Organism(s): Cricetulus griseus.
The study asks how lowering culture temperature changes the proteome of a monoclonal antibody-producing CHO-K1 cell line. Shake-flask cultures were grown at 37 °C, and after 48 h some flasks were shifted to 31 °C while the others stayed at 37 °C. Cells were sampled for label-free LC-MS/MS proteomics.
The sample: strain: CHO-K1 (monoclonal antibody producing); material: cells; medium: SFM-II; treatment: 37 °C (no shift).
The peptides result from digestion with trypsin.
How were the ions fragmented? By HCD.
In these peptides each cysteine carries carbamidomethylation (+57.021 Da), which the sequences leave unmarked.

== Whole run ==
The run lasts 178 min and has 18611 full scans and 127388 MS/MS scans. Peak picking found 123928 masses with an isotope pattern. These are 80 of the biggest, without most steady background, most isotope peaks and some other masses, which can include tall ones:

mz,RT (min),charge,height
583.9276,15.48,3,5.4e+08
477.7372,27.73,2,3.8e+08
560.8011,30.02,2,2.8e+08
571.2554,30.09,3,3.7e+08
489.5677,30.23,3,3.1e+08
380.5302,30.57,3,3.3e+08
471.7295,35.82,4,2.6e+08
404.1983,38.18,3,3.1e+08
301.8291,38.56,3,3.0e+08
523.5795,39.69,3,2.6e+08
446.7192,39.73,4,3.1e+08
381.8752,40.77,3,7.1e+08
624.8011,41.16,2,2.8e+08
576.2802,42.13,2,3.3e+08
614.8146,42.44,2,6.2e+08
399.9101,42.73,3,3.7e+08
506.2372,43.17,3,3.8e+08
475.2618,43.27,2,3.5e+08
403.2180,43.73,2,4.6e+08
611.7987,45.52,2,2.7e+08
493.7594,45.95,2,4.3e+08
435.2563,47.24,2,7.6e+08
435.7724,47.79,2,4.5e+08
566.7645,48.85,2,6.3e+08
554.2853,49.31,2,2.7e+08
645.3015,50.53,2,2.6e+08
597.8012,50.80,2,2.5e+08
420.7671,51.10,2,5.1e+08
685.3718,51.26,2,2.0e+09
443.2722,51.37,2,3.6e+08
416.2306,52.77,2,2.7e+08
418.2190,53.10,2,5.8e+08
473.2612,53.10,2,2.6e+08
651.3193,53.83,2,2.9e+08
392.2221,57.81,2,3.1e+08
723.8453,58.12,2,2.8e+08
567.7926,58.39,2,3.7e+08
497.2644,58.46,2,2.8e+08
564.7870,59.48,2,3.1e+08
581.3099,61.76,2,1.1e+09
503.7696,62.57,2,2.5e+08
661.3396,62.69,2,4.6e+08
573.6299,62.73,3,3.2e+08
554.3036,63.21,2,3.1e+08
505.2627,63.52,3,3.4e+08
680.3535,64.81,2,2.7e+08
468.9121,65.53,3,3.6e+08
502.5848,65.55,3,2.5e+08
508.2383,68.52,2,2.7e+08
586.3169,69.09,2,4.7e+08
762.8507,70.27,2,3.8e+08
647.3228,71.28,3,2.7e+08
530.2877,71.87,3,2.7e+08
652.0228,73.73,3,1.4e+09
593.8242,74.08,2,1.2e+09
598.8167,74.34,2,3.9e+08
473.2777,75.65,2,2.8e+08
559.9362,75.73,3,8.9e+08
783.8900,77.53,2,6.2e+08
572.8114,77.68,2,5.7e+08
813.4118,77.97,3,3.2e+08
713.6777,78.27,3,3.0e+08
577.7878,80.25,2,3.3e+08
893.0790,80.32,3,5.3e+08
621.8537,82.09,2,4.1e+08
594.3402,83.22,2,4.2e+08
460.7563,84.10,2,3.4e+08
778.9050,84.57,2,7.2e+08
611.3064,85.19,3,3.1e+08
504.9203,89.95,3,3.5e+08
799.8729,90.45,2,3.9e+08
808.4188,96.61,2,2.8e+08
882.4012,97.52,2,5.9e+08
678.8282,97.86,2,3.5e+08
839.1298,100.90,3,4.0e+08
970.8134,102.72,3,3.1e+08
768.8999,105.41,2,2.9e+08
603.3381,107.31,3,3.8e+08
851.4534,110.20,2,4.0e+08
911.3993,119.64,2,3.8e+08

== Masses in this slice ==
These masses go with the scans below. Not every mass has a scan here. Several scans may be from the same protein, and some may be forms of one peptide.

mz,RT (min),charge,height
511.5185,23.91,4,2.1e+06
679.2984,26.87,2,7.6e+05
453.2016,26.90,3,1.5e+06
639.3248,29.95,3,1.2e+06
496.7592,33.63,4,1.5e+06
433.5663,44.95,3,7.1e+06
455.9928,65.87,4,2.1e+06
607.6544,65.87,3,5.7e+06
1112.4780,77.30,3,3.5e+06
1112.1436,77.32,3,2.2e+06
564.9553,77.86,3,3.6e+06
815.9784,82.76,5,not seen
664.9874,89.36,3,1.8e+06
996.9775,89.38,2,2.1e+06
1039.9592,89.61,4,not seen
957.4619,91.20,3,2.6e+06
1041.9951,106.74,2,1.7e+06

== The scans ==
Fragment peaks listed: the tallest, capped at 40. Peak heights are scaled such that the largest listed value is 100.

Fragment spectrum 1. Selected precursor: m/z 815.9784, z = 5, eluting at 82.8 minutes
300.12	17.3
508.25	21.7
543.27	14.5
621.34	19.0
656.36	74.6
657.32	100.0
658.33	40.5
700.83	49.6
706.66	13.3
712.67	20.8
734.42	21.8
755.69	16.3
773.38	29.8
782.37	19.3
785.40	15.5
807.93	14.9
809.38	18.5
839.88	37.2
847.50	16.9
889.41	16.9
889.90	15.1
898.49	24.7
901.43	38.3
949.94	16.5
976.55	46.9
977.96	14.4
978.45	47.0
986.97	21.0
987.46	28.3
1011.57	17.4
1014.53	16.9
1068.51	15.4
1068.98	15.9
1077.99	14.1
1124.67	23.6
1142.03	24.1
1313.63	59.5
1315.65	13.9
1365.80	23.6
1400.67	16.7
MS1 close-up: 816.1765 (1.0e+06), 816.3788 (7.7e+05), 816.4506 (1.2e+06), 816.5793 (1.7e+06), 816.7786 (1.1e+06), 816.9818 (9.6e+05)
Candidate: [-17.0265]-QSPDHPTVGASM[+15.9949]LHITENGPTEVDYSPSDIQDSSLSHK
ID confidence: 60%
Other possibilities: none of these (confidence 40%)
Protein: Microtubule-associated protein 1B (Map1b, A0A8C2MBL3), if the peptide is right
Matched peaks:
300.12	17.3 <int(SPD)>
508.25	21.7 <none>
543.27	14.5 <none>
621.34	19.0 <none>
656.36	74.6 <none>
657.32	100.0 <y12 2+>
658.33	40.5 <none>
700.83	49.6 <y13 2+>
706.66	13.3 <none>
712.67	20.8 <none>
734.42	21.8 <none>
755.69	16.3 <none>
773.38	29.8 <y7>
782.37	19.3 <y14 2+>
785.40	15.5 <none>
807.93	14.9 <none>
809.38	18.5 <none>
839.88	37.2 <y15 2+>
847.50	16.9 <none>
889.41	16.9 <y16 2+>
889.90	15.1 <none>
898.49	24.7 <none>
901.43	38.3 <y8>
949.94	16.5 <none>
976.55	46.9 <none>
977.96	14.4 <none>
978.45	47.0 <none>
986.97	21.0 <none>
987.46	28.3 <none>
1011.57	17.4 <none>
1014.53	16.9 <y9>
1068.51	15.4 <none>
1068.98	15.9 <none>
1077.99	14.1 <none>
1124.67	23.6 <none>
1142.03	24.1 <none>
1313.63	59.5 <y12>
1315.65	13.9 <none>
1365.80	23.6 <none>
1400.67	16.7 <y13>

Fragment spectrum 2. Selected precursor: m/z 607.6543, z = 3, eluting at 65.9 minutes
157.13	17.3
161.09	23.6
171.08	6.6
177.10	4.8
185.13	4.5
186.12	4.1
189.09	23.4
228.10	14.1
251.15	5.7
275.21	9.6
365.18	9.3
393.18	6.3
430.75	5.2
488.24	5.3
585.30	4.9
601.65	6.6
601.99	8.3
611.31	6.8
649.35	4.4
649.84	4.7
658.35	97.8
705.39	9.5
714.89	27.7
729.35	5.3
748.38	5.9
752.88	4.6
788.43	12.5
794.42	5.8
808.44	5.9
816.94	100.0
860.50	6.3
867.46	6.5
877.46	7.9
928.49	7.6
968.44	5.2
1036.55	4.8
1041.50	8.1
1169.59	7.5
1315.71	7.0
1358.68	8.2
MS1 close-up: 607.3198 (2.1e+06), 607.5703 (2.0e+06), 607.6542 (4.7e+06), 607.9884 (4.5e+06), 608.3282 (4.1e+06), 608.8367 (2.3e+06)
Candidate: STGFIPIREDFGPEKK
ID confidence: 99%
Protein: Microtubule-associated protein 1B (Map1b, A0A8C2MBL3)
Matched peaks:
157.13	17.3 <none>
161.09	23.6 <a2>
171.08	6.6 <b2-H2O>
177.10	4.8 <none>
185.13	4.5 <none>
186.12	4.1 <none>
189.09	23.4 <b2>
228.10	14.1 <b3-H2O>
251.15	5.7 <none>
275.21	9.6 <y2>
365.18	9.3 <a4>
393.18	6.3 <b4>
430.75	5.2 <none>
488.24	5.3 <none>
585.30	4.9 <b6-H2O>
601.65	6.6 <parent-H2O 3+>
601.99	8.3 <parent-H2O 3+ isotope>
611.31	6.8 <int(PIRED)>
649.35	4.4 <y11-H2O 2+>
649.84	4.7 <y11-NH3 2+>
658.35	97.8 <y11 2+>
705.39	9.5 <y6>
714.89	27.7 <y12 2+>
729.35	5.3 <none>
748.38	5.9 <none>
752.88	4.6 <none>
788.43	12.5 <y13 2+>
794.42	5.8 <none>
808.44	5.9 <none>
816.94	100.0 <y14 2+>
860.50	6.3 <none>
867.46	6.5 <y15 2+>
877.46	7.9 <none>
928.49	7.6 <none>
968.44	5.2 <none>
1036.55	4.8 <none>
1041.50	8.1 <none>
1169.59	7.5 <none>
1315.71	7.0 <y11>
1358.68	8.2 <none>

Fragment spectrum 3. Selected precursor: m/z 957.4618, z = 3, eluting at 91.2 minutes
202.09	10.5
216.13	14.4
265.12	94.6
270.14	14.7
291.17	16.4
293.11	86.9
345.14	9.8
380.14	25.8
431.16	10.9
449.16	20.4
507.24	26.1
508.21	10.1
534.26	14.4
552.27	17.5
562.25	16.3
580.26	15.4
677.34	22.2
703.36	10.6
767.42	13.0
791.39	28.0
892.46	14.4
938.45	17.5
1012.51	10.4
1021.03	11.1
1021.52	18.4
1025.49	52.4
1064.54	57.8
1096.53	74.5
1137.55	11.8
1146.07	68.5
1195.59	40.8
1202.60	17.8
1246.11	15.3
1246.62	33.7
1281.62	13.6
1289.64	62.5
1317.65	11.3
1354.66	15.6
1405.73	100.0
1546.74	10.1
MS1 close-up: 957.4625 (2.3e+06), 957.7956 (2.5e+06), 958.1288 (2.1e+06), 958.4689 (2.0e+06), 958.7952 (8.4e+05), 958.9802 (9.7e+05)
Candidate: YESSLYSQEYSKPIVASFNGLSEGSK
ID confidence: 99%
Protein: Microtubule-associated protein 1B (Map1b, A0A8C2MBL3)
Matched peaks:
202.09	10.5 <none>
216.13	14.4 <y2-H2O>
265.12	94.6 <a2>
270.14	14.7 <none>
291.17	16.4 <y3>
293.11	86.9 <b2>
345.14	9.8 <int(SQE)>
380.14	25.8 <b3>
431.16	10.9 <none>
449.16	20.4 <b4-H2O>
507.24	26.1 <y5>
508.21	10.1 <none>
534.26	14.4 <none>
552.27	17.5 <a5>
562.25	16.3 <b5-H2O>
580.26	15.4 <b5>
677.34	22.2 <y7>
703.36	10.6 <y14 2+>
767.42	13.0 <y15 2+>
791.39	28.0 <y8>
892.46	14.4 <y17 2+>
938.45	17.5 <y9>
1012.51	10.4 <y19-NH3 2+>
1021.03	11.1 <y19 2+>
1021.52	18.4 <none>
1025.49	52.4 <y10>
1064.54	57.8 <y20 2+>
1096.53	74.5 <y11>
1137.55	11.8 <y21-NH3 2+>
1146.07	68.5 <y21 2+>
1195.59	40.8 <y12>
1202.60	17.8 <y22 2+>
1246.11	15.3 <y23 2+>
1246.62	33.7 <none>
1281.62	13.6 <b23-H2O 2+>
1289.64	62.5 <y24 2+>
1317.65	11.3 <none>
1354.66	15.6 <none>
1405.73	100.0 <y14>
1546.74	10.1 <none>

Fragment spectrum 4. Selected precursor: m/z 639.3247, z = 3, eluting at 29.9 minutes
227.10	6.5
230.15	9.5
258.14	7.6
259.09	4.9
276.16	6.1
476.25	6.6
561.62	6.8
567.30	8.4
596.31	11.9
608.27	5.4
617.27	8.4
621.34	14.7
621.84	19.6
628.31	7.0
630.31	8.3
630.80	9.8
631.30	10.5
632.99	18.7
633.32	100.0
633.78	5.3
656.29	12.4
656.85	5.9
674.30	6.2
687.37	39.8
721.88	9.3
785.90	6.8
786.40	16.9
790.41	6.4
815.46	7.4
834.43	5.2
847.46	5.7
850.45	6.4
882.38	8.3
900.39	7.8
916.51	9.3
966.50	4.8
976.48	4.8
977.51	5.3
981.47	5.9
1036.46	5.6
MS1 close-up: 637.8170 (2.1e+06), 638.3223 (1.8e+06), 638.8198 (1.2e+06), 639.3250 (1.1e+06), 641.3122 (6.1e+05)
Candidate: ESKEEAPEVTKPSQVEK with an M+1 precursor
ID confidence: 99%
Protein: Microtubule-associated protein 1B (Map1b, A0A8C2MBL3)
Matched peaks:
227.10	6.5 <int(PE)>
230.15	9.5 <int(TK)>
258.14	7.6 <y2-H2O>
259.09	4.9 <int(EE)>
276.16	6.1 <y2>
476.25	6.6 <none>
561.62	6.8 <none>
567.30	8.4 <none>
596.31	11.9 <none>
608.27	5.4 <none>
617.27	8.4 <none>
621.34	14.7 <y11 2+>
621.84	19.6 <y11 2+ isotope>
628.31	7.0 <none>
630.31	8.3 <none>
630.80	9.8 <none>
631.30	10.5 <none>
632.99	18.7 <parent-H2O 3+>
633.32	100.0 <parent-NH3 3+>
633.78	5.3 <none>
656.29	12.4 <b6-H2O>
656.85	5.9 <y12 2+>
674.30	6.2 <b6>
687.37	39.8 <y6>
721.88	9.3 <none>
785.90	6.8 <y14 2+>
786.40	16.9 <y14 2+ isotope>
790.41	6.4 <none>
815.46	7.4 <y7>
834.43	5.2 <none>
847.46	5.7 <none>
850.45	6.4 <none>
882.38	8.3 <b8-H2O>
900.39	7.8 <b8>
916.51	9.3 <y8>
966.50	4.8 <none>
976.48	4.8 <none>
977.51	5.3 <none>
981.47	5.9 <none>
1036.46	5.6 <none>

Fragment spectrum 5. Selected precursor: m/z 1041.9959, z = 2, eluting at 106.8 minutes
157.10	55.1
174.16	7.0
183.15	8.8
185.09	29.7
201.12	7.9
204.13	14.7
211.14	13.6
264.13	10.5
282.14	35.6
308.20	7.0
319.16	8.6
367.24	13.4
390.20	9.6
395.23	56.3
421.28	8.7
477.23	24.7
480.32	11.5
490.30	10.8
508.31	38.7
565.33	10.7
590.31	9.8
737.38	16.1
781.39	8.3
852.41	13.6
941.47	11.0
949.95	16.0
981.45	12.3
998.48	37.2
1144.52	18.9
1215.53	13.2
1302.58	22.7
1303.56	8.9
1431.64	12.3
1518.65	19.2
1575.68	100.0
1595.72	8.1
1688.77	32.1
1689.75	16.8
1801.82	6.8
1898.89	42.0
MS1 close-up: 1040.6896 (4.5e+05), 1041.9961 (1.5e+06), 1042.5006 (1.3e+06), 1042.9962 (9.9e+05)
Candidate: SPPLIGSESAYEDFLSADGK
ID confidence: 99%
Protein: Microtubule-associated protein 1B (Map1b, A0A8C2MBL3)
Matched peaks:
157.10	55.1 <a2>
174.16	7.0 <none>
183.15	8.8 <int(PL-CO)>
185.09	29.7 <b2>
201.12	7.9 <int(LS)>
204.13	14.7 <y2>
211.14	13.6 <int(PL)>
264.13	10.5 <b3-H2O>
282.14	35.6 <b3>
308.20	7.0 <int(PPL)>
319.16	8.6 <y3>
367.24	13.4 <a4>
390.20	9.6 <y4>
395.23	56.3 <b4>
421.28	8.7 <int(PPLI)>
477.23	24.7 <y5>
480.32	11.5 <a5>
490.30	10.8 <b5-H2O>
508.31	38.7 <b5>
565.33	10.7 <b6>
590.31	9.8 <y6>
737.38	16.1 <y7>
781.39	8.3 <none>
852.41	13.6 <y8>
941.47	11.0 <none>
949.95	16.0 <y18 2+>
981.45	12.3 <y9>
998.48	37.2 <y19 2+>
1144.52	18.9 <y10>
1215.53	13.2 <none>
1302.58	22.7 <y12>
1303.56	8.9 <none>
1431.64	12.3 <none>
1518.65	19.2 <y14>
1575.68	100.0 <y15>
1595.72	8.1 <none>
1688.77	32.1 <y16>
1689.75	16.8 <none>
1801.82	6.8 <none>
1898.89	42.0 <y18>

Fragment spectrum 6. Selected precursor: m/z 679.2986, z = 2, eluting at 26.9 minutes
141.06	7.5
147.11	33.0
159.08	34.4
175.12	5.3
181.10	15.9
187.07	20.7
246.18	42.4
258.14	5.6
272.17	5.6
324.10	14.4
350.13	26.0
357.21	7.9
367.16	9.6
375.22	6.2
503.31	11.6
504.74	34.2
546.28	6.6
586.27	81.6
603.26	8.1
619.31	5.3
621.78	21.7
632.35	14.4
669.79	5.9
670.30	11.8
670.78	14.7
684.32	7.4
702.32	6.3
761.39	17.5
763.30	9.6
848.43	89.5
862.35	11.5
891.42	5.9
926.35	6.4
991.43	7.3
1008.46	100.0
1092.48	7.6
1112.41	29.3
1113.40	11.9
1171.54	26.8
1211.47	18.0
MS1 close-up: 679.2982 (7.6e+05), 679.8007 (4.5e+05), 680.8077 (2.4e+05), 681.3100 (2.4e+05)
Candidate: DAYCSEEKEVK
ID confidence: 99%
Protein: Microtubule-associated protein 1B (Map1b, A0A8C2MBL3)
Matched peaks:
141.06	7.5 <none>
147.11	33.0 <y1>
159.08	34.4 <a2>
175.12	5.3 <none>
181.10	15.9 <none>
187.07	20.7 <b2>
246.18	42.4 <y2>
258.14	5.6 <none>
272.17	5.6 <none>
324.10	14.4 <int(YC)>
350.13	26.0 <b3>
357.21	7.9 <y3-H2O>
367.16	9.6 <none>
375.22	6.2 <y3>
503.31	11.6 <y4>
504.74	34.2 <y8 2+>
546.28	6.6 <none>
586.27	81.6 <y9 2+>
603.26	8.1 <none>
619.31	5.3 <none>
621.78	21.7 <y10 2+>
632.35	14.4 <y5>
669.79	5.9 <none>
670.30	11.8 <parent-H2O 2+>
670.78	14.7 <parent-NH3 2+>
684.32	7.4 <none>
702.32	6.3 <none>
761.39	17.5 <y6>
763.30	9.6 <none>
848.43	89.5 <y7>
862.35	11.5 <none>
891.42	5.9 <none>
926.35	6.4 <none>
991.43	7.3 <y8-NH3>
1008.46	100.0 <y8>
1092.48	7.6 <none>
1112.41	29.3 <b9>
1113.40	11.9 <none>
1171.54	26.8 <y9>
1211.47	18.0 <b10>

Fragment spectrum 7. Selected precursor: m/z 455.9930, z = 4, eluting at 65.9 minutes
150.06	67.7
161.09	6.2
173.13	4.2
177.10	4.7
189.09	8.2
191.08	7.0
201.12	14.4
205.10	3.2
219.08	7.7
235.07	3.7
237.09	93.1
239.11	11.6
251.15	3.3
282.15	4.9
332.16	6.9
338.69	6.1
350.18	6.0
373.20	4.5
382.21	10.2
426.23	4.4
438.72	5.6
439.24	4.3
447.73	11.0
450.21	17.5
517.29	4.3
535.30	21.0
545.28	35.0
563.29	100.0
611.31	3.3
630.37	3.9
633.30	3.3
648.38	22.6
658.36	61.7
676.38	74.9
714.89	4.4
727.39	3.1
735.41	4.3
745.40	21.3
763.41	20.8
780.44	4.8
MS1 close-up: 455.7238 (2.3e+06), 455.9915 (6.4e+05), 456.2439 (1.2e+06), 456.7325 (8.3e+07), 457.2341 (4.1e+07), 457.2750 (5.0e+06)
Same neutral mass as scan 2, in a different charge state and at about the same time. Recurring here: scan 2's b2, y11 2+ and y12 2+.
Candidate: STGFIPIREDFGPEKK
ID confidence: 90%
Protein: Microtubule-associated protein 1B (Map1b, A0A8C2MBL3)
Matched peaks:
150.06	67.7 <none>
161.09	6.2 <a2>
173.13	4.2 <none>
177.10	4.7 <none>
189.09	8.2 <b2>
191.08	7.0 <none>
201.12	14.4 <none>
205.10	3.2 <none>
219.08	7.7 <none>
235.07	3.7 <none>
237.09	93.1 <none>
239.11	11.6 <none>
251.15	3.3 <y4 2+>
282.15	4.9 <none>
332.16	6.9 <none>
338.69	6.1 <none>
350.18	6.0 <none>
373.20	4.5 <none>
382.21	10.2 <none>
426.23	4.4 <none>
438.72	5.6 <none>
439.24	4.3 <y11 3+>
447.73	11.0 <none>
450.21	17.5 <none>
517.29	4.3 <none>
535.30	21.0 <none>
545.28	35.0 <none>
563.29	100.0 <none>
611.31	3.3 <none>
630.37	3.9 <none>
633.30	3.3 <none>
648.38	22.6 <none>
658.36	61.7 <y11 2+>
676.38	74.9 <none>
714.89	4.4 <y12 2+>
727.39	3.1 <none>
735.41	4.3 <none>
745.40	21.3 <none>
763.41	20.8 <none>
780.44	4.8 <none>

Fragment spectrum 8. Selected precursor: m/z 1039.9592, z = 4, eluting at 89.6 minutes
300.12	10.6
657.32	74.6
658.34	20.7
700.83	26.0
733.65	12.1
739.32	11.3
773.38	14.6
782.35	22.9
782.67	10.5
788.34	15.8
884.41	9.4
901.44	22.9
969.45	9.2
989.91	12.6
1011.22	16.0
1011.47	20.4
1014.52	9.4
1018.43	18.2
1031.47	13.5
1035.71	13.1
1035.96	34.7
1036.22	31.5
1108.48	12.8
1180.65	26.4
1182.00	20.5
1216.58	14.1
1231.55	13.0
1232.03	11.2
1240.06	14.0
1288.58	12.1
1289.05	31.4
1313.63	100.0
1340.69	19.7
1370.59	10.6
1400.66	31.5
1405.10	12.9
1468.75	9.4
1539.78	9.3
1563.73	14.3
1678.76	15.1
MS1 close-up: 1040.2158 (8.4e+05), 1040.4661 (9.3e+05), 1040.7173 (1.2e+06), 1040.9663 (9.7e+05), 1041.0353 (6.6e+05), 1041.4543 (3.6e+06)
Candidate: QS[+79.9663]PDHPTVGASMLHITENGPTEVDYSPSDIQDSSLSHK
ID confidence: 30%
Other possibilities: QSPDHPTVGAS[+79.9663]MLHITENGPTEVDYSPSDIQDSSLSHK (confidence 5%); none of these (confidence 65%)
Protein: Microtubule-associated protein 1B (Map1b, A0A8C2MBL3), if the peptide is right
Matched peaks for the leading candidate:
300.12	10.6 <int(PSD)>
657.32	74.6 <y12 2+>
658.34	20.7 <none>
700.83	26.0 <y13 2+>
733.65	12.1 <none>
739.32	11.3 <none>
773.38	14.6 <y7>
782.35	22.9 <none>
782.67	10.5 <none>
788.34	15.8 <none>
884.41	9.4 <y8-NH3>
901.44	22.9 <y8>
969.45	9.2 <none>
989.91	12.6 <none>
1011.22	16.0 <none>
1011.47	20.4 <none>
1014.52	9.4 <y9>
1018.43	18.2 <b19-NH3 2+>
1031.47	13.5 <none>
1035.71	13.1 <parent-NH3 4+>
1035.96	34.7 <parent-NH3 4+ isotope>
1036.22	31.5 <parent-NH3 4+ 2nd isotope>
1108.48	12.8 <none>
1180.65	26.4 <none>
1182.00	20.5 <b22-NH3 2+>
1216.58	14.1 <y11>
1231.55	13.0 <none>
1232.03	11.2 <none>
1240.06	14.0 <b23 2+>
1288.58	12.1 <none>
1289.05	31.4 <b24-NH3 2+>
1313.63	100.0 <y12>
1340.69	19.7 <none>
1370.59	10.6 <b25-NH3 2+>
1400.66	31.5 <y13>
1405.10	12.9 <none>
1468.75	9.4 <none>
1539.78	9.3 <none>
1563.73	14.3 <y14>
1678.76	15.1 <y15>

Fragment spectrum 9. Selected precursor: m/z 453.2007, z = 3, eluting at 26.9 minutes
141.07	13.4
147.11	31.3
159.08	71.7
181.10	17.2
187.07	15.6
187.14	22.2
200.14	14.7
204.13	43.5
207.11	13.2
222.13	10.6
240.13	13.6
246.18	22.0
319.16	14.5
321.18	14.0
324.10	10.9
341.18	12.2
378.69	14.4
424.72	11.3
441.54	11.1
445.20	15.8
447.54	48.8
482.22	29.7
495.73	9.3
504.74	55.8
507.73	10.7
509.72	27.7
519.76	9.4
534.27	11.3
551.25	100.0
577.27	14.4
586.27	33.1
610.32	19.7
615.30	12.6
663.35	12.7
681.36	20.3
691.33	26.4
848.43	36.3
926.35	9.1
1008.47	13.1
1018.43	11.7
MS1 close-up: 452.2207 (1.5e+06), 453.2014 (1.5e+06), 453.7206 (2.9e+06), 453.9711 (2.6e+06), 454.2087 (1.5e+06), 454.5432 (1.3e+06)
The same neutral mass as scan 6, in a different charge state and at about the same time. Recurring here: that scan's b2, y1, y2, y7, y8, y8 2+ and y9 2+.
Candidate: DAYCSEEKEVK
ID confidence: 99%
Protein: Microtubule-associated protein 1B (Map1b, A0A8C2MBL3)
Matched peaks:
141.07	13.4 <none>
147.11	31.3 <y1>
159.08	71.7 <a2>
181.10	17.2 <none>
187.07	15.6 <b2>
187.14	22.2 <none>
200.14	14.7 <none>
204.13	43.5 <none>
207.11	13.2 <none>
222.13	10.6 <none>
240.13	13.6 <none>
246.18	22.0 <y2>
319.16	14.5 <none>
321.18	14.0 <none>
324.10	10.9 <none>
341.18	12.2 <none>
378.69	14.4 <none>
424.72	11.3 <y7 2+>
441.54	11.1 <none>
445.20	15.8 <none>
447.54	48.8 <none>
482.22	29.7 <none>
495.73	9.3 <y8-H2O 2+>
504.74	55.8 <y8 2+>
507.73	10.7 <none>
509.72	27.7 <none>
519.76	9.4 <none>
534.27	11.3 <none>
551.25	100.0 <none>
577.27	14.4 <y9-H2O 2+>
586.27	33.1 <y9 2+>
610.32	19.7 <none>
615.30	12.6 <none>
663.35	12.7 <none>
681.36	20.3 <none>
691.33	26.4 <none>
848.43	36.3 <y7>
926.35	9.1 <none>
1008.47	13.1 <y8>
1018.43	11.7 <none>

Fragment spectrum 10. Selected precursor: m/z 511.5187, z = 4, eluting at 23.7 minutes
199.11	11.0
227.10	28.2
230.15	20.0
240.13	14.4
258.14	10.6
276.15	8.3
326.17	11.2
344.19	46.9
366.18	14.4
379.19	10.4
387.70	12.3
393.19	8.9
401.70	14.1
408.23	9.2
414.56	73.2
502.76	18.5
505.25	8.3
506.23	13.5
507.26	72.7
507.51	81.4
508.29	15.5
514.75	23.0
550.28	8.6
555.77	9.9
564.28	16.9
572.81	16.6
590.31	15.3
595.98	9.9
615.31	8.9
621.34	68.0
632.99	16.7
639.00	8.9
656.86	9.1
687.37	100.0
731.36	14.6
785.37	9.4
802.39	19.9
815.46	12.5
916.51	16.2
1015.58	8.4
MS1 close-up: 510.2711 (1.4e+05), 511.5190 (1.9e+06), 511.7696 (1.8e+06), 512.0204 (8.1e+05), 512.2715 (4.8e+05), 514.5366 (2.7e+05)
Candidate: KESKEEAPEVTKPSQVEK
ID confidence: 99%
Protein: Microtubule-associated protein 1B (Map1b, A0A8C2MBL3)
Matched peaks:
199.11	11.0 <int(PE-CO)>
227.10	28.2 <int(PE)>
230.15	20.0 <a2>
240.13	14.4 <b2-H2O>
258.14	10.6 <b2>
276.15	8.3 <y2>
326.17	11.2 <int(PEV)>
344.19	46.9 <y6 2+>
366.18	14.4 <b6 2+>
379.19	10.4 <none>
387.70	12.3 <none>
393.19	8.9 <b7-NH3 2+>
401.70	14.1 <b7 2+>
408.23	9.2 <y7 2+>
414.56	73.2 <y11 3+>
502.76	18.5 <none>
505.25	8.3 <none>
506.23	13.5 <b9-NH3 2+>
507.26	72.7 <parent-NH3 4+>
507.51	81.4 <parent-NH3 4+ isotope>
508.29	15.5 <y9 2+>
514.75	23.0 <b9 2+>
550.28	8.6 <none>
555.77	9.9 <b10-NH3 2+>
564.28	16.9 <b10 2+>
572.81	16.6 <y10 2+>
590.31	15.3 <y5>
595.98	9.9 <y16 3+>
615.31	8.9 <none>
621.34	68.0 <y11 2+>
632.99	16.7 <b17 3+>
639.00	8.9 <y17 3+>
656.86	9.1 <y12 2+>
687.37	100.0 <y6>
731.36	14.6 <b6>
785.37	9.4 <b7-NH3>
802.39	19.9 <b7>
815.46	12.5 <y7>
916.51	16.2 <y8>
1015.58	8.4 <y9>

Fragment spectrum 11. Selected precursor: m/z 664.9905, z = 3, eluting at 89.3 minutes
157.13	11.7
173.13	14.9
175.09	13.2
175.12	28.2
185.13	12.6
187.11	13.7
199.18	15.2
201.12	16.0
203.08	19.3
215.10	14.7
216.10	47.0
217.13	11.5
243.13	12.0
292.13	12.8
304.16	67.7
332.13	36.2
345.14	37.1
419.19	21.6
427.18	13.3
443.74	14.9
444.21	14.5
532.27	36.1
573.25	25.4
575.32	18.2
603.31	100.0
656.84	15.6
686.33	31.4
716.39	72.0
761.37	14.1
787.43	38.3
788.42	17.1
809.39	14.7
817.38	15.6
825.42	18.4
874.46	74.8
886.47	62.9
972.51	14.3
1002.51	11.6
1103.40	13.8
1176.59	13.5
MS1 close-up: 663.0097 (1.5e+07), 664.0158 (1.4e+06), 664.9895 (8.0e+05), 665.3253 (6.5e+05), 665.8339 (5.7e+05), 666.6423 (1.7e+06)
Candidate: TNEVEIMSSQSALALDER
ID confidence: 99%
Protein: Microtubule-associated protein 1B (Map1b, A0A8C2MBL3)
Matched peaks:
157.13	11.7 <int(AL-CO)>
173.13	14.9 <none>
175.09	13.2 <none>
175.12	28.2 <y1>
185.13	12.6 <int(AL)>
187.11	13.7 <none>
199.18	15.2 <none>
201.12	16.0 <none>
203.08	19.3 <none>
215.10	14.7 <none>
216.10	47.0 <b2>
217.13	11.5 <none>
243.13	12.0 <int(EI)>
292.13	12.8 <none>
304.16	67.7 <y2>
332.13	36.2 <none>
345.14	37.1 <b3>
419.19	21.6 <y3>
427.18	13.3 <b4-NH3>
443.74	14.9 <none>
444.21	14.5 <b4>
532.27	36.1 <y4>
573.25	25.4 <b5>
575.32	18.2 <none>
603.31	100.0 <y5>
656.84	15.6 <none>
686.33	31.4 <b6>
716.39	72.0 <y6>
761.37	14.1 <none>
787.43	38.3 <y7>
788.42	17.1 <none>
809.39	14.7 <none>
817.38	15.6 <b7>
825.42	18.4 <none>
874.46	74.8 <y8>
886.47	62.9 <none>
972.51	14.3 <none>
1002.51	11.6 <y9>
1103.40	13.8 <none>
1176.59	13.5 <y11>

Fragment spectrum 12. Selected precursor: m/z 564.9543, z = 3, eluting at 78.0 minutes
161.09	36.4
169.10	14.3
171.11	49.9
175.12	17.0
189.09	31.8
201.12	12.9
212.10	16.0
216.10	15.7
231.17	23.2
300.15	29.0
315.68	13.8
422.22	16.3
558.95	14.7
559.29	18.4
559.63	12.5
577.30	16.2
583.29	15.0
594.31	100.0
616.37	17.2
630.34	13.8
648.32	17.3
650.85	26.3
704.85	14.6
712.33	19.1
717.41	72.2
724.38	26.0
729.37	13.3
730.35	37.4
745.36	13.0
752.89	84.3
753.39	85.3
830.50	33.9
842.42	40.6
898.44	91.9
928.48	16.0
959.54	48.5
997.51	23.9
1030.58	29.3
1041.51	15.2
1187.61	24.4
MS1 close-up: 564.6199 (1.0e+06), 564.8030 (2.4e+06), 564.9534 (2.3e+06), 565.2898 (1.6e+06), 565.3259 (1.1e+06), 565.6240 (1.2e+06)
Compared with scan 2, this peptide measures about 128.10 Da lighter. Recurring here: that scan's b2. Moved by the same mass, divided by the ion's charge: scan 2's y6 to 577.30 (y5 here), y11 to 1187.61 (y10 here), y11 2+ to 594.31 (y10 2+ here), y12 2+ to 650.85 (y11 2+ here), y13 2+ to 724.38 (y12 2+ here).
Candidate: STGFIPIREDFGPEK
ID confidence: 90%
Protein: Microtubule-associated protein 1B (Map1b, A0A8C2MBL3)
Matched peaks:
161.09	36.4 <a2>
169.10	14.3 <none>
171.11	49.9 <none>
175.12	17.0 <none>
189.09	31.8 <b2>
201.12	12.9 <none>
212.10	16.0 <none>
216.10	15.7 <none>
231.17	23.2 <none>
300.15	29.0 <none>
315.68	13.8 <none>
422.22	16.3 <none>
558.95	14.7 <parent-H2O 3+>
559.29	18.4 <parent-NH3 3+>
559.63	12.5 <none>
577.30	16.2 <y5>
583.29	15.0 <none>
594.31	100.0 <y10 2+>
616.37	17.2 <none>
630.34	13.8 <none>
648.32	17.3 <none>
650.85	26.3 <y11 2+>
704.85	14.6 <none>
712.33	19.1 <none>
717.41	72.2 <none>
724.38	26.0 <y12 2+>
729.37	13.3 <none>
730.35	37.4 <none>
745.36	13.0 <none>
752.89	84.3 <y13 2+>
753.39	85.3 <y13 2+ isotope>
830.50	33.9 <none>
842.42	40.6 <none>
898.44	91.9 <none>
928.48	16.0 <none>
959.54	48.5 <none>
997.51	23.9 <none>
1030.58	29.3 <none>
1041.51	15.2 <none>
1187.61	24.4 <y10>
Apparently also in the isolation window: VAEITDLIQK, charge 2, m/z 565.32; its peaks: 171.11: b2 | 300.15: b3 | 616.37: y5 | 717.41: y6 | 830.50: y7 | 959.54: y8 | 1030.58: y9

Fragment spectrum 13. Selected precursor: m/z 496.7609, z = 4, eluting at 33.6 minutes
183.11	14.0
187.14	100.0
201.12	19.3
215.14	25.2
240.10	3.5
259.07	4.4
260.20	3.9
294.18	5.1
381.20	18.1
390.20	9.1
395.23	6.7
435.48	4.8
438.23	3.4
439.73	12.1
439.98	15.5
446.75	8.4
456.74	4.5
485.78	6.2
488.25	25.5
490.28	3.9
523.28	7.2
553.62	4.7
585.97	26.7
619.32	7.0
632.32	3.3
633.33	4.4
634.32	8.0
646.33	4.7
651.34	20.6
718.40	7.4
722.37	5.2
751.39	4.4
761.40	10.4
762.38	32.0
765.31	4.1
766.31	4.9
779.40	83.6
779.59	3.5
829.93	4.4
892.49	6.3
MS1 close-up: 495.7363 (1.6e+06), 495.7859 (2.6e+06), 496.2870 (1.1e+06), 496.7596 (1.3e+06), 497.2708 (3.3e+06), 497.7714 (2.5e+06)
Candidate: EVPSKEEQSPVKAEVAEK
ID confidence: 90%
Protein: Microtubule-associated protein 1B (Map1b, A0A8C2MBL3)
Matched peaks:
183.11	14.0 <none>
187.14	100.0 <none>
201.12	19.3 <a2>
215.14	25.2 <none>
240.10	3.5 <none>
259.07	4.4 <none>
260.20	3.9 <none>
294.18	5.1 <none>
381.20	18.1 <none>
390.20	9.1 <none>
395.23	6.7 <none>
435.48	4.8 <none>
438.23	3.4 <none>
439.73	12.1 <y16 4+>
439.98	15.5 <y16 4+ isotope>
446.75	8.4 <none>
456.74	4.5 <none>
485.78	6.2 <y9 2+>
488.25	25.5 <none>
490.28	3.9 <none>
523.28	7.2 <b5-H2O>
553.62	4.7 <y15 3+>
585.97	26.7 <y16 3+>
619.32	7.0 <none>
632.32	3.3 <none>
633.33	4.4 <none>
634.32	8.0 <none>
646.33	4.7 <y6>
651.34	20.6 <none>
718.40	7.4 <none>
722.37	5.2 <y13 2+>
751.39	4.4 <none>
761.40	10.4 <none>
762.38	32.0 <none>
765.31	4.1 <none>
766.31	4.9 <none>
779.40	83.6 <none>
779.59	3.5 <none>
829.93	4.4 <y15 2+>
892.49	6.3 <none>
Apparently also in the isolation window: TLQQQTFK, charge 2, m/z 497.27; its peaks: 215.14: b2 | 294.18: y2 | 395.23: y3 | 651.34: y5 | 779.40: y6 | 892.49: y7

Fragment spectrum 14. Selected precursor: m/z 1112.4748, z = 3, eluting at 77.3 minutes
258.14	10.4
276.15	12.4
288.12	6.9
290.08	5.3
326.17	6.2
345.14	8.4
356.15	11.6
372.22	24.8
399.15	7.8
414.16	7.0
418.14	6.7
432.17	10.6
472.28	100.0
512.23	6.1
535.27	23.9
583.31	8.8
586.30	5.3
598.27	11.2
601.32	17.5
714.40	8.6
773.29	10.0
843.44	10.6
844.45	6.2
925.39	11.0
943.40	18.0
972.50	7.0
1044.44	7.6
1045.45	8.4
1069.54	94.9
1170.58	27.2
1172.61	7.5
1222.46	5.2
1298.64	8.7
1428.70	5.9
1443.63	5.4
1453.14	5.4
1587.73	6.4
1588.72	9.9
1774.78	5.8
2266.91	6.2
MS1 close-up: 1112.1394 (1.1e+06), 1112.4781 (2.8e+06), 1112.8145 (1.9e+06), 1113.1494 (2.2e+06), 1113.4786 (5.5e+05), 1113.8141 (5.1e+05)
Candidate: GSAESPDEGITTTEGEGECEQTPEELEPVEK with an M+1 precursor
ID confidence: 85%
Other possibilities: none of these (confidence 15%)
Protein: Microtubule-associated protein 1B (Map1b, A0A8C2MBL3)
Matched peaks:
258.14	10.4 <y2-H2O>
276.15	12.4 <y2>
288.12	6.9 <int(SAE)>
290.08	5.3 <int(EC)>
326.17	6.2 <int(EPV)>
345.14	8.4 <b4>
356.15	11.6 <int(PEE)>
372.22	24.8 <none>
399.15	7.8 <int(PDEG)>
414.16	7.0 <b5-H2O>
418.14	6.7 <int(CEQ)>
432.17	10.6 <b5>
472.28	100.0 <y4>
512.23	6.1 <int(PDEGI)>
535.27	23.9 <y9 2+>
583.31	8.8 <y5-H2O>
586.30	5.3 <none>
598.27	11.2 <int(PEELE)>
601.32	17.5 <y5>
714.40	8.6 <y6>
773.29	10.0 <b8>
843.44	10.6 <y7>
844.45	6.2 <none>
925.39	11.0 <b10-H2O>
943.40	18.0 <b10>
972.50	7.0 <y8>
1044.44	7.6 <b11>
1045.45	8.4 <b11 isotope>
1069.54	94.9 <y9>
1170.58	27.2 <y10>
1172.61	7.5 <none>
1222.46	5.2 <none>
1298.64	8.7 <y11>
1428.70	5.9 <none>
1443.63	5.4 <y26-NH3 2+>
1453.14	5.4 <none>
1587.73	6.4 <y13>
1588.72	9.9 <y13 isotope>
1774.78	5.8 <none>
2266.91	6.2 <none>

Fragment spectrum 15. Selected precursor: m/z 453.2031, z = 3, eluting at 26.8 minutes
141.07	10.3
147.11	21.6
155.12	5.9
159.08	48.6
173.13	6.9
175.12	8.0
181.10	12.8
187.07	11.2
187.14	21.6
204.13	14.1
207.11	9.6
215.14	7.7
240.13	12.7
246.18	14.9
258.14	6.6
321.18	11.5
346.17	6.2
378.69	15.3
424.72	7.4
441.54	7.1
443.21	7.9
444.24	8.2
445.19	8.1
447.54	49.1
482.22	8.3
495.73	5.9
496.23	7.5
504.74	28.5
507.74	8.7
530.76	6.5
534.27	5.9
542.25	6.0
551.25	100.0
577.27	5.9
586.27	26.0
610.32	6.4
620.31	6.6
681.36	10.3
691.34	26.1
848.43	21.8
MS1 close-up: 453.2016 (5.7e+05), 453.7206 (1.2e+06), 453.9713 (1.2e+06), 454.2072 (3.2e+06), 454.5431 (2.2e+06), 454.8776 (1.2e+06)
The same neutral mass as scan 6, at another charge and at about the same time. Shared peaks include that scan's b2, y1, y2, y7, y8 2+ and y9 2+.
Candidate: DAYCSEEKEVK
ID confidence: 99%
Protein: Microtubule-associated protein 1B (Map1b, A0A8C2MBL3)
Matched peaks:
141.07	10.3 <none>
147.11	21.6 <y1>
155.12	5.9 <none>
159.08	48.6 <a2>
173.13	6.9 <none>
175.12	8.0 <none>
181.10	12.8 <none>
187.07	11.2 <b2>
187.14	21.6 <none>
204.13	14.1 <none>
207.11	9.6 <none>
215.14	7.7 <none>
240.13	12.7 <none>
246.18	14.9 <y2>
258.14	6.6 <none>
321.18	11.5 <none>
346.17	6.2 <none>
378.69	15.3 <none>
424.72	7.4 <y7 2+>
441.54	7.1 <none>
443.21	7.9 <none>
444.24	8.2 <none>
445.19	8.1 <none>
447.54	49.1 <none>
482.22	8.3 <none>
495.73	5.9 <y8-H2O 2+>
496.23	7.5 <y8-NH3 2+>
504.74	28.5 <y8 2+>
507.74	8.7 <none>
530.76	6.5 <none>
534.27	5.9 <none>
542.25	6.0 <none>
551.25	100.0 <none>
577.27	5.9 <y9-H2O 2+>
586.27	26.0 <y9 2+>
610.32	6.4 <none>
620.31	6.6 <none>
681.36	10.3 <none>
691.34	26.1 <none>
848.43	21.8 <y7>

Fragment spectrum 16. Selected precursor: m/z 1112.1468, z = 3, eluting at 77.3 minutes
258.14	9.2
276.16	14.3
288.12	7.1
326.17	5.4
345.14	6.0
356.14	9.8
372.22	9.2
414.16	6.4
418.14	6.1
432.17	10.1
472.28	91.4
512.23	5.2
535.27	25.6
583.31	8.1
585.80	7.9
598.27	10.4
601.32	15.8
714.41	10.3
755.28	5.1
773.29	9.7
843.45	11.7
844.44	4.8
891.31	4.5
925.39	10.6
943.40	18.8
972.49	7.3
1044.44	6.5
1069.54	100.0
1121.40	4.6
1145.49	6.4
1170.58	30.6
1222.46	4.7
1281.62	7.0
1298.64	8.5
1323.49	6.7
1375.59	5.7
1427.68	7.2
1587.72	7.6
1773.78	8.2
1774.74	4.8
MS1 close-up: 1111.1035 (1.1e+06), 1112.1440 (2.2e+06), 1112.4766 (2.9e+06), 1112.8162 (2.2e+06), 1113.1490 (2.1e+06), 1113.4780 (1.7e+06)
Candidate: GSAESPDEGITTTEGEGECEQTPEELEPVEK
ID confidence: 99%
Protein: Microtubule-associated protein 1B (Map1b, A0A8C2MBL3)
Matched peaks:
258.14	9.2 <y2-H2O>
276.16	14.3 <y2>
288.12	7.1 <int(SAE)>
326.17	5.4 <int(EPV)>
345.14	6.0 <b4>
356.14	9.8 <int(PEE)>
372.22	9.2 <none>
414.16	6.4 <b5-H2O>
418.14	6.1 <int(CEQ)>
432.17	10.1 <b5>
472.28	91.4 <y4>
512.23	5.2 <int(PDEGI)>
535.27	25.6 <y9 2+>
583.31	8.1 <y5-H2O>
585.80	7.9 <y10 2+>
598.27	10.4 <int(PEELE)>
601.32	15.8 <y5>
714.41	10.3 <y6>
755.28	5.1 <b8-H2O>
773.29	9.7 <b8>
843.45	11.7 <y7>
844.44	4.8 <none>
891.31	4.5 <none>
925.39	10.6 <b10-H2O>
943.40	18.8 <b10>
972.49	7.3 <y8>
1044.44	6.5 <b11>
1069.54	100.0 <y9>
1121.40	4.6 <none>
1145.49	6.4 <b12>
1170.58	30.6 <y10>
1222.46	4.7 <none>
1281.62	7.0 <y11-NH3>
1298.64	8.5 <y11>
1323.49	6.7 <none>
1375.59	5.7 <b14>
1427.68	7.2 <y12>
1587.72	7.6 <y13>
1773.78	8.2 <y15>
1774.74	4.8 <none>

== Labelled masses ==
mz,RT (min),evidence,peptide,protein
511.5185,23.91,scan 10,KESKEEAPEVTKPSQVEK,Map1b
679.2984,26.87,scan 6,DAYCSEEKEVK,Map1b
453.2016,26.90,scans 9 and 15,DAYCSEEKEVK,Map1b
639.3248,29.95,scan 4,ESKEEAPEVTKPSQVEK with an M+1 precursor,Map1b
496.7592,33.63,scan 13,EVPSKEEQSPVKAEVAEK,Map1b
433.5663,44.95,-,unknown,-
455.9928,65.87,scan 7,STGFIPIREDFGPEKK,Map1b
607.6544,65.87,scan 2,STGFIPIREDFGPEKK,Map1b
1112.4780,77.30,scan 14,GSAESPDEGITTTEGEGECEQTPEELEPVEK with an M+1 precursor,Map1b
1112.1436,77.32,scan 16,GSAESPDEGITTTEGEGECEQTPEELEPVEK,Map1b
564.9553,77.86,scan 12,STGFIPIREDFGPEK,Map1b
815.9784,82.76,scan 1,[-17.0265]-QSPDHPTVGASM[+15.9949]LHITENGPTEVDYSPSDIQDSSLSHK (uncertain),"Map1b, if the peptide is right"
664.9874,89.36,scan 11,TNEVEIMSSQSALALDER,Map1b
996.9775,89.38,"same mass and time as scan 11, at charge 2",TNEVEIMSSQSALALDER,Map1b
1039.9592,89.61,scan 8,QS[+79.9663]PDHPTVGASMLHITENGPTEVDYSPSDIQDSSLSHK (only a guess),"Map1b, if the peptide is right"
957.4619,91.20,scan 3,YESSLYSQEYSKPIVASFNGLSEGSK,Map1b
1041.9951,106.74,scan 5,SPPLIGSESAYEDFLSADGK,Map1b

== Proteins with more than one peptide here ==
- Scans 2, 3, 4, 5, 6, 7, 9, 10, 11, 12, 13, 14, 15 and 16: 10 peptides of Microtubule-associated protein 1B (Map1b, A0A8C2MBL3). These scans cover residues 559-576, 606-623, 886-916, 1164-1189, 1223-1233, 1398-1417 and 1456-1489 of its 2462 residues. Scans 1 and 8 may belong here too.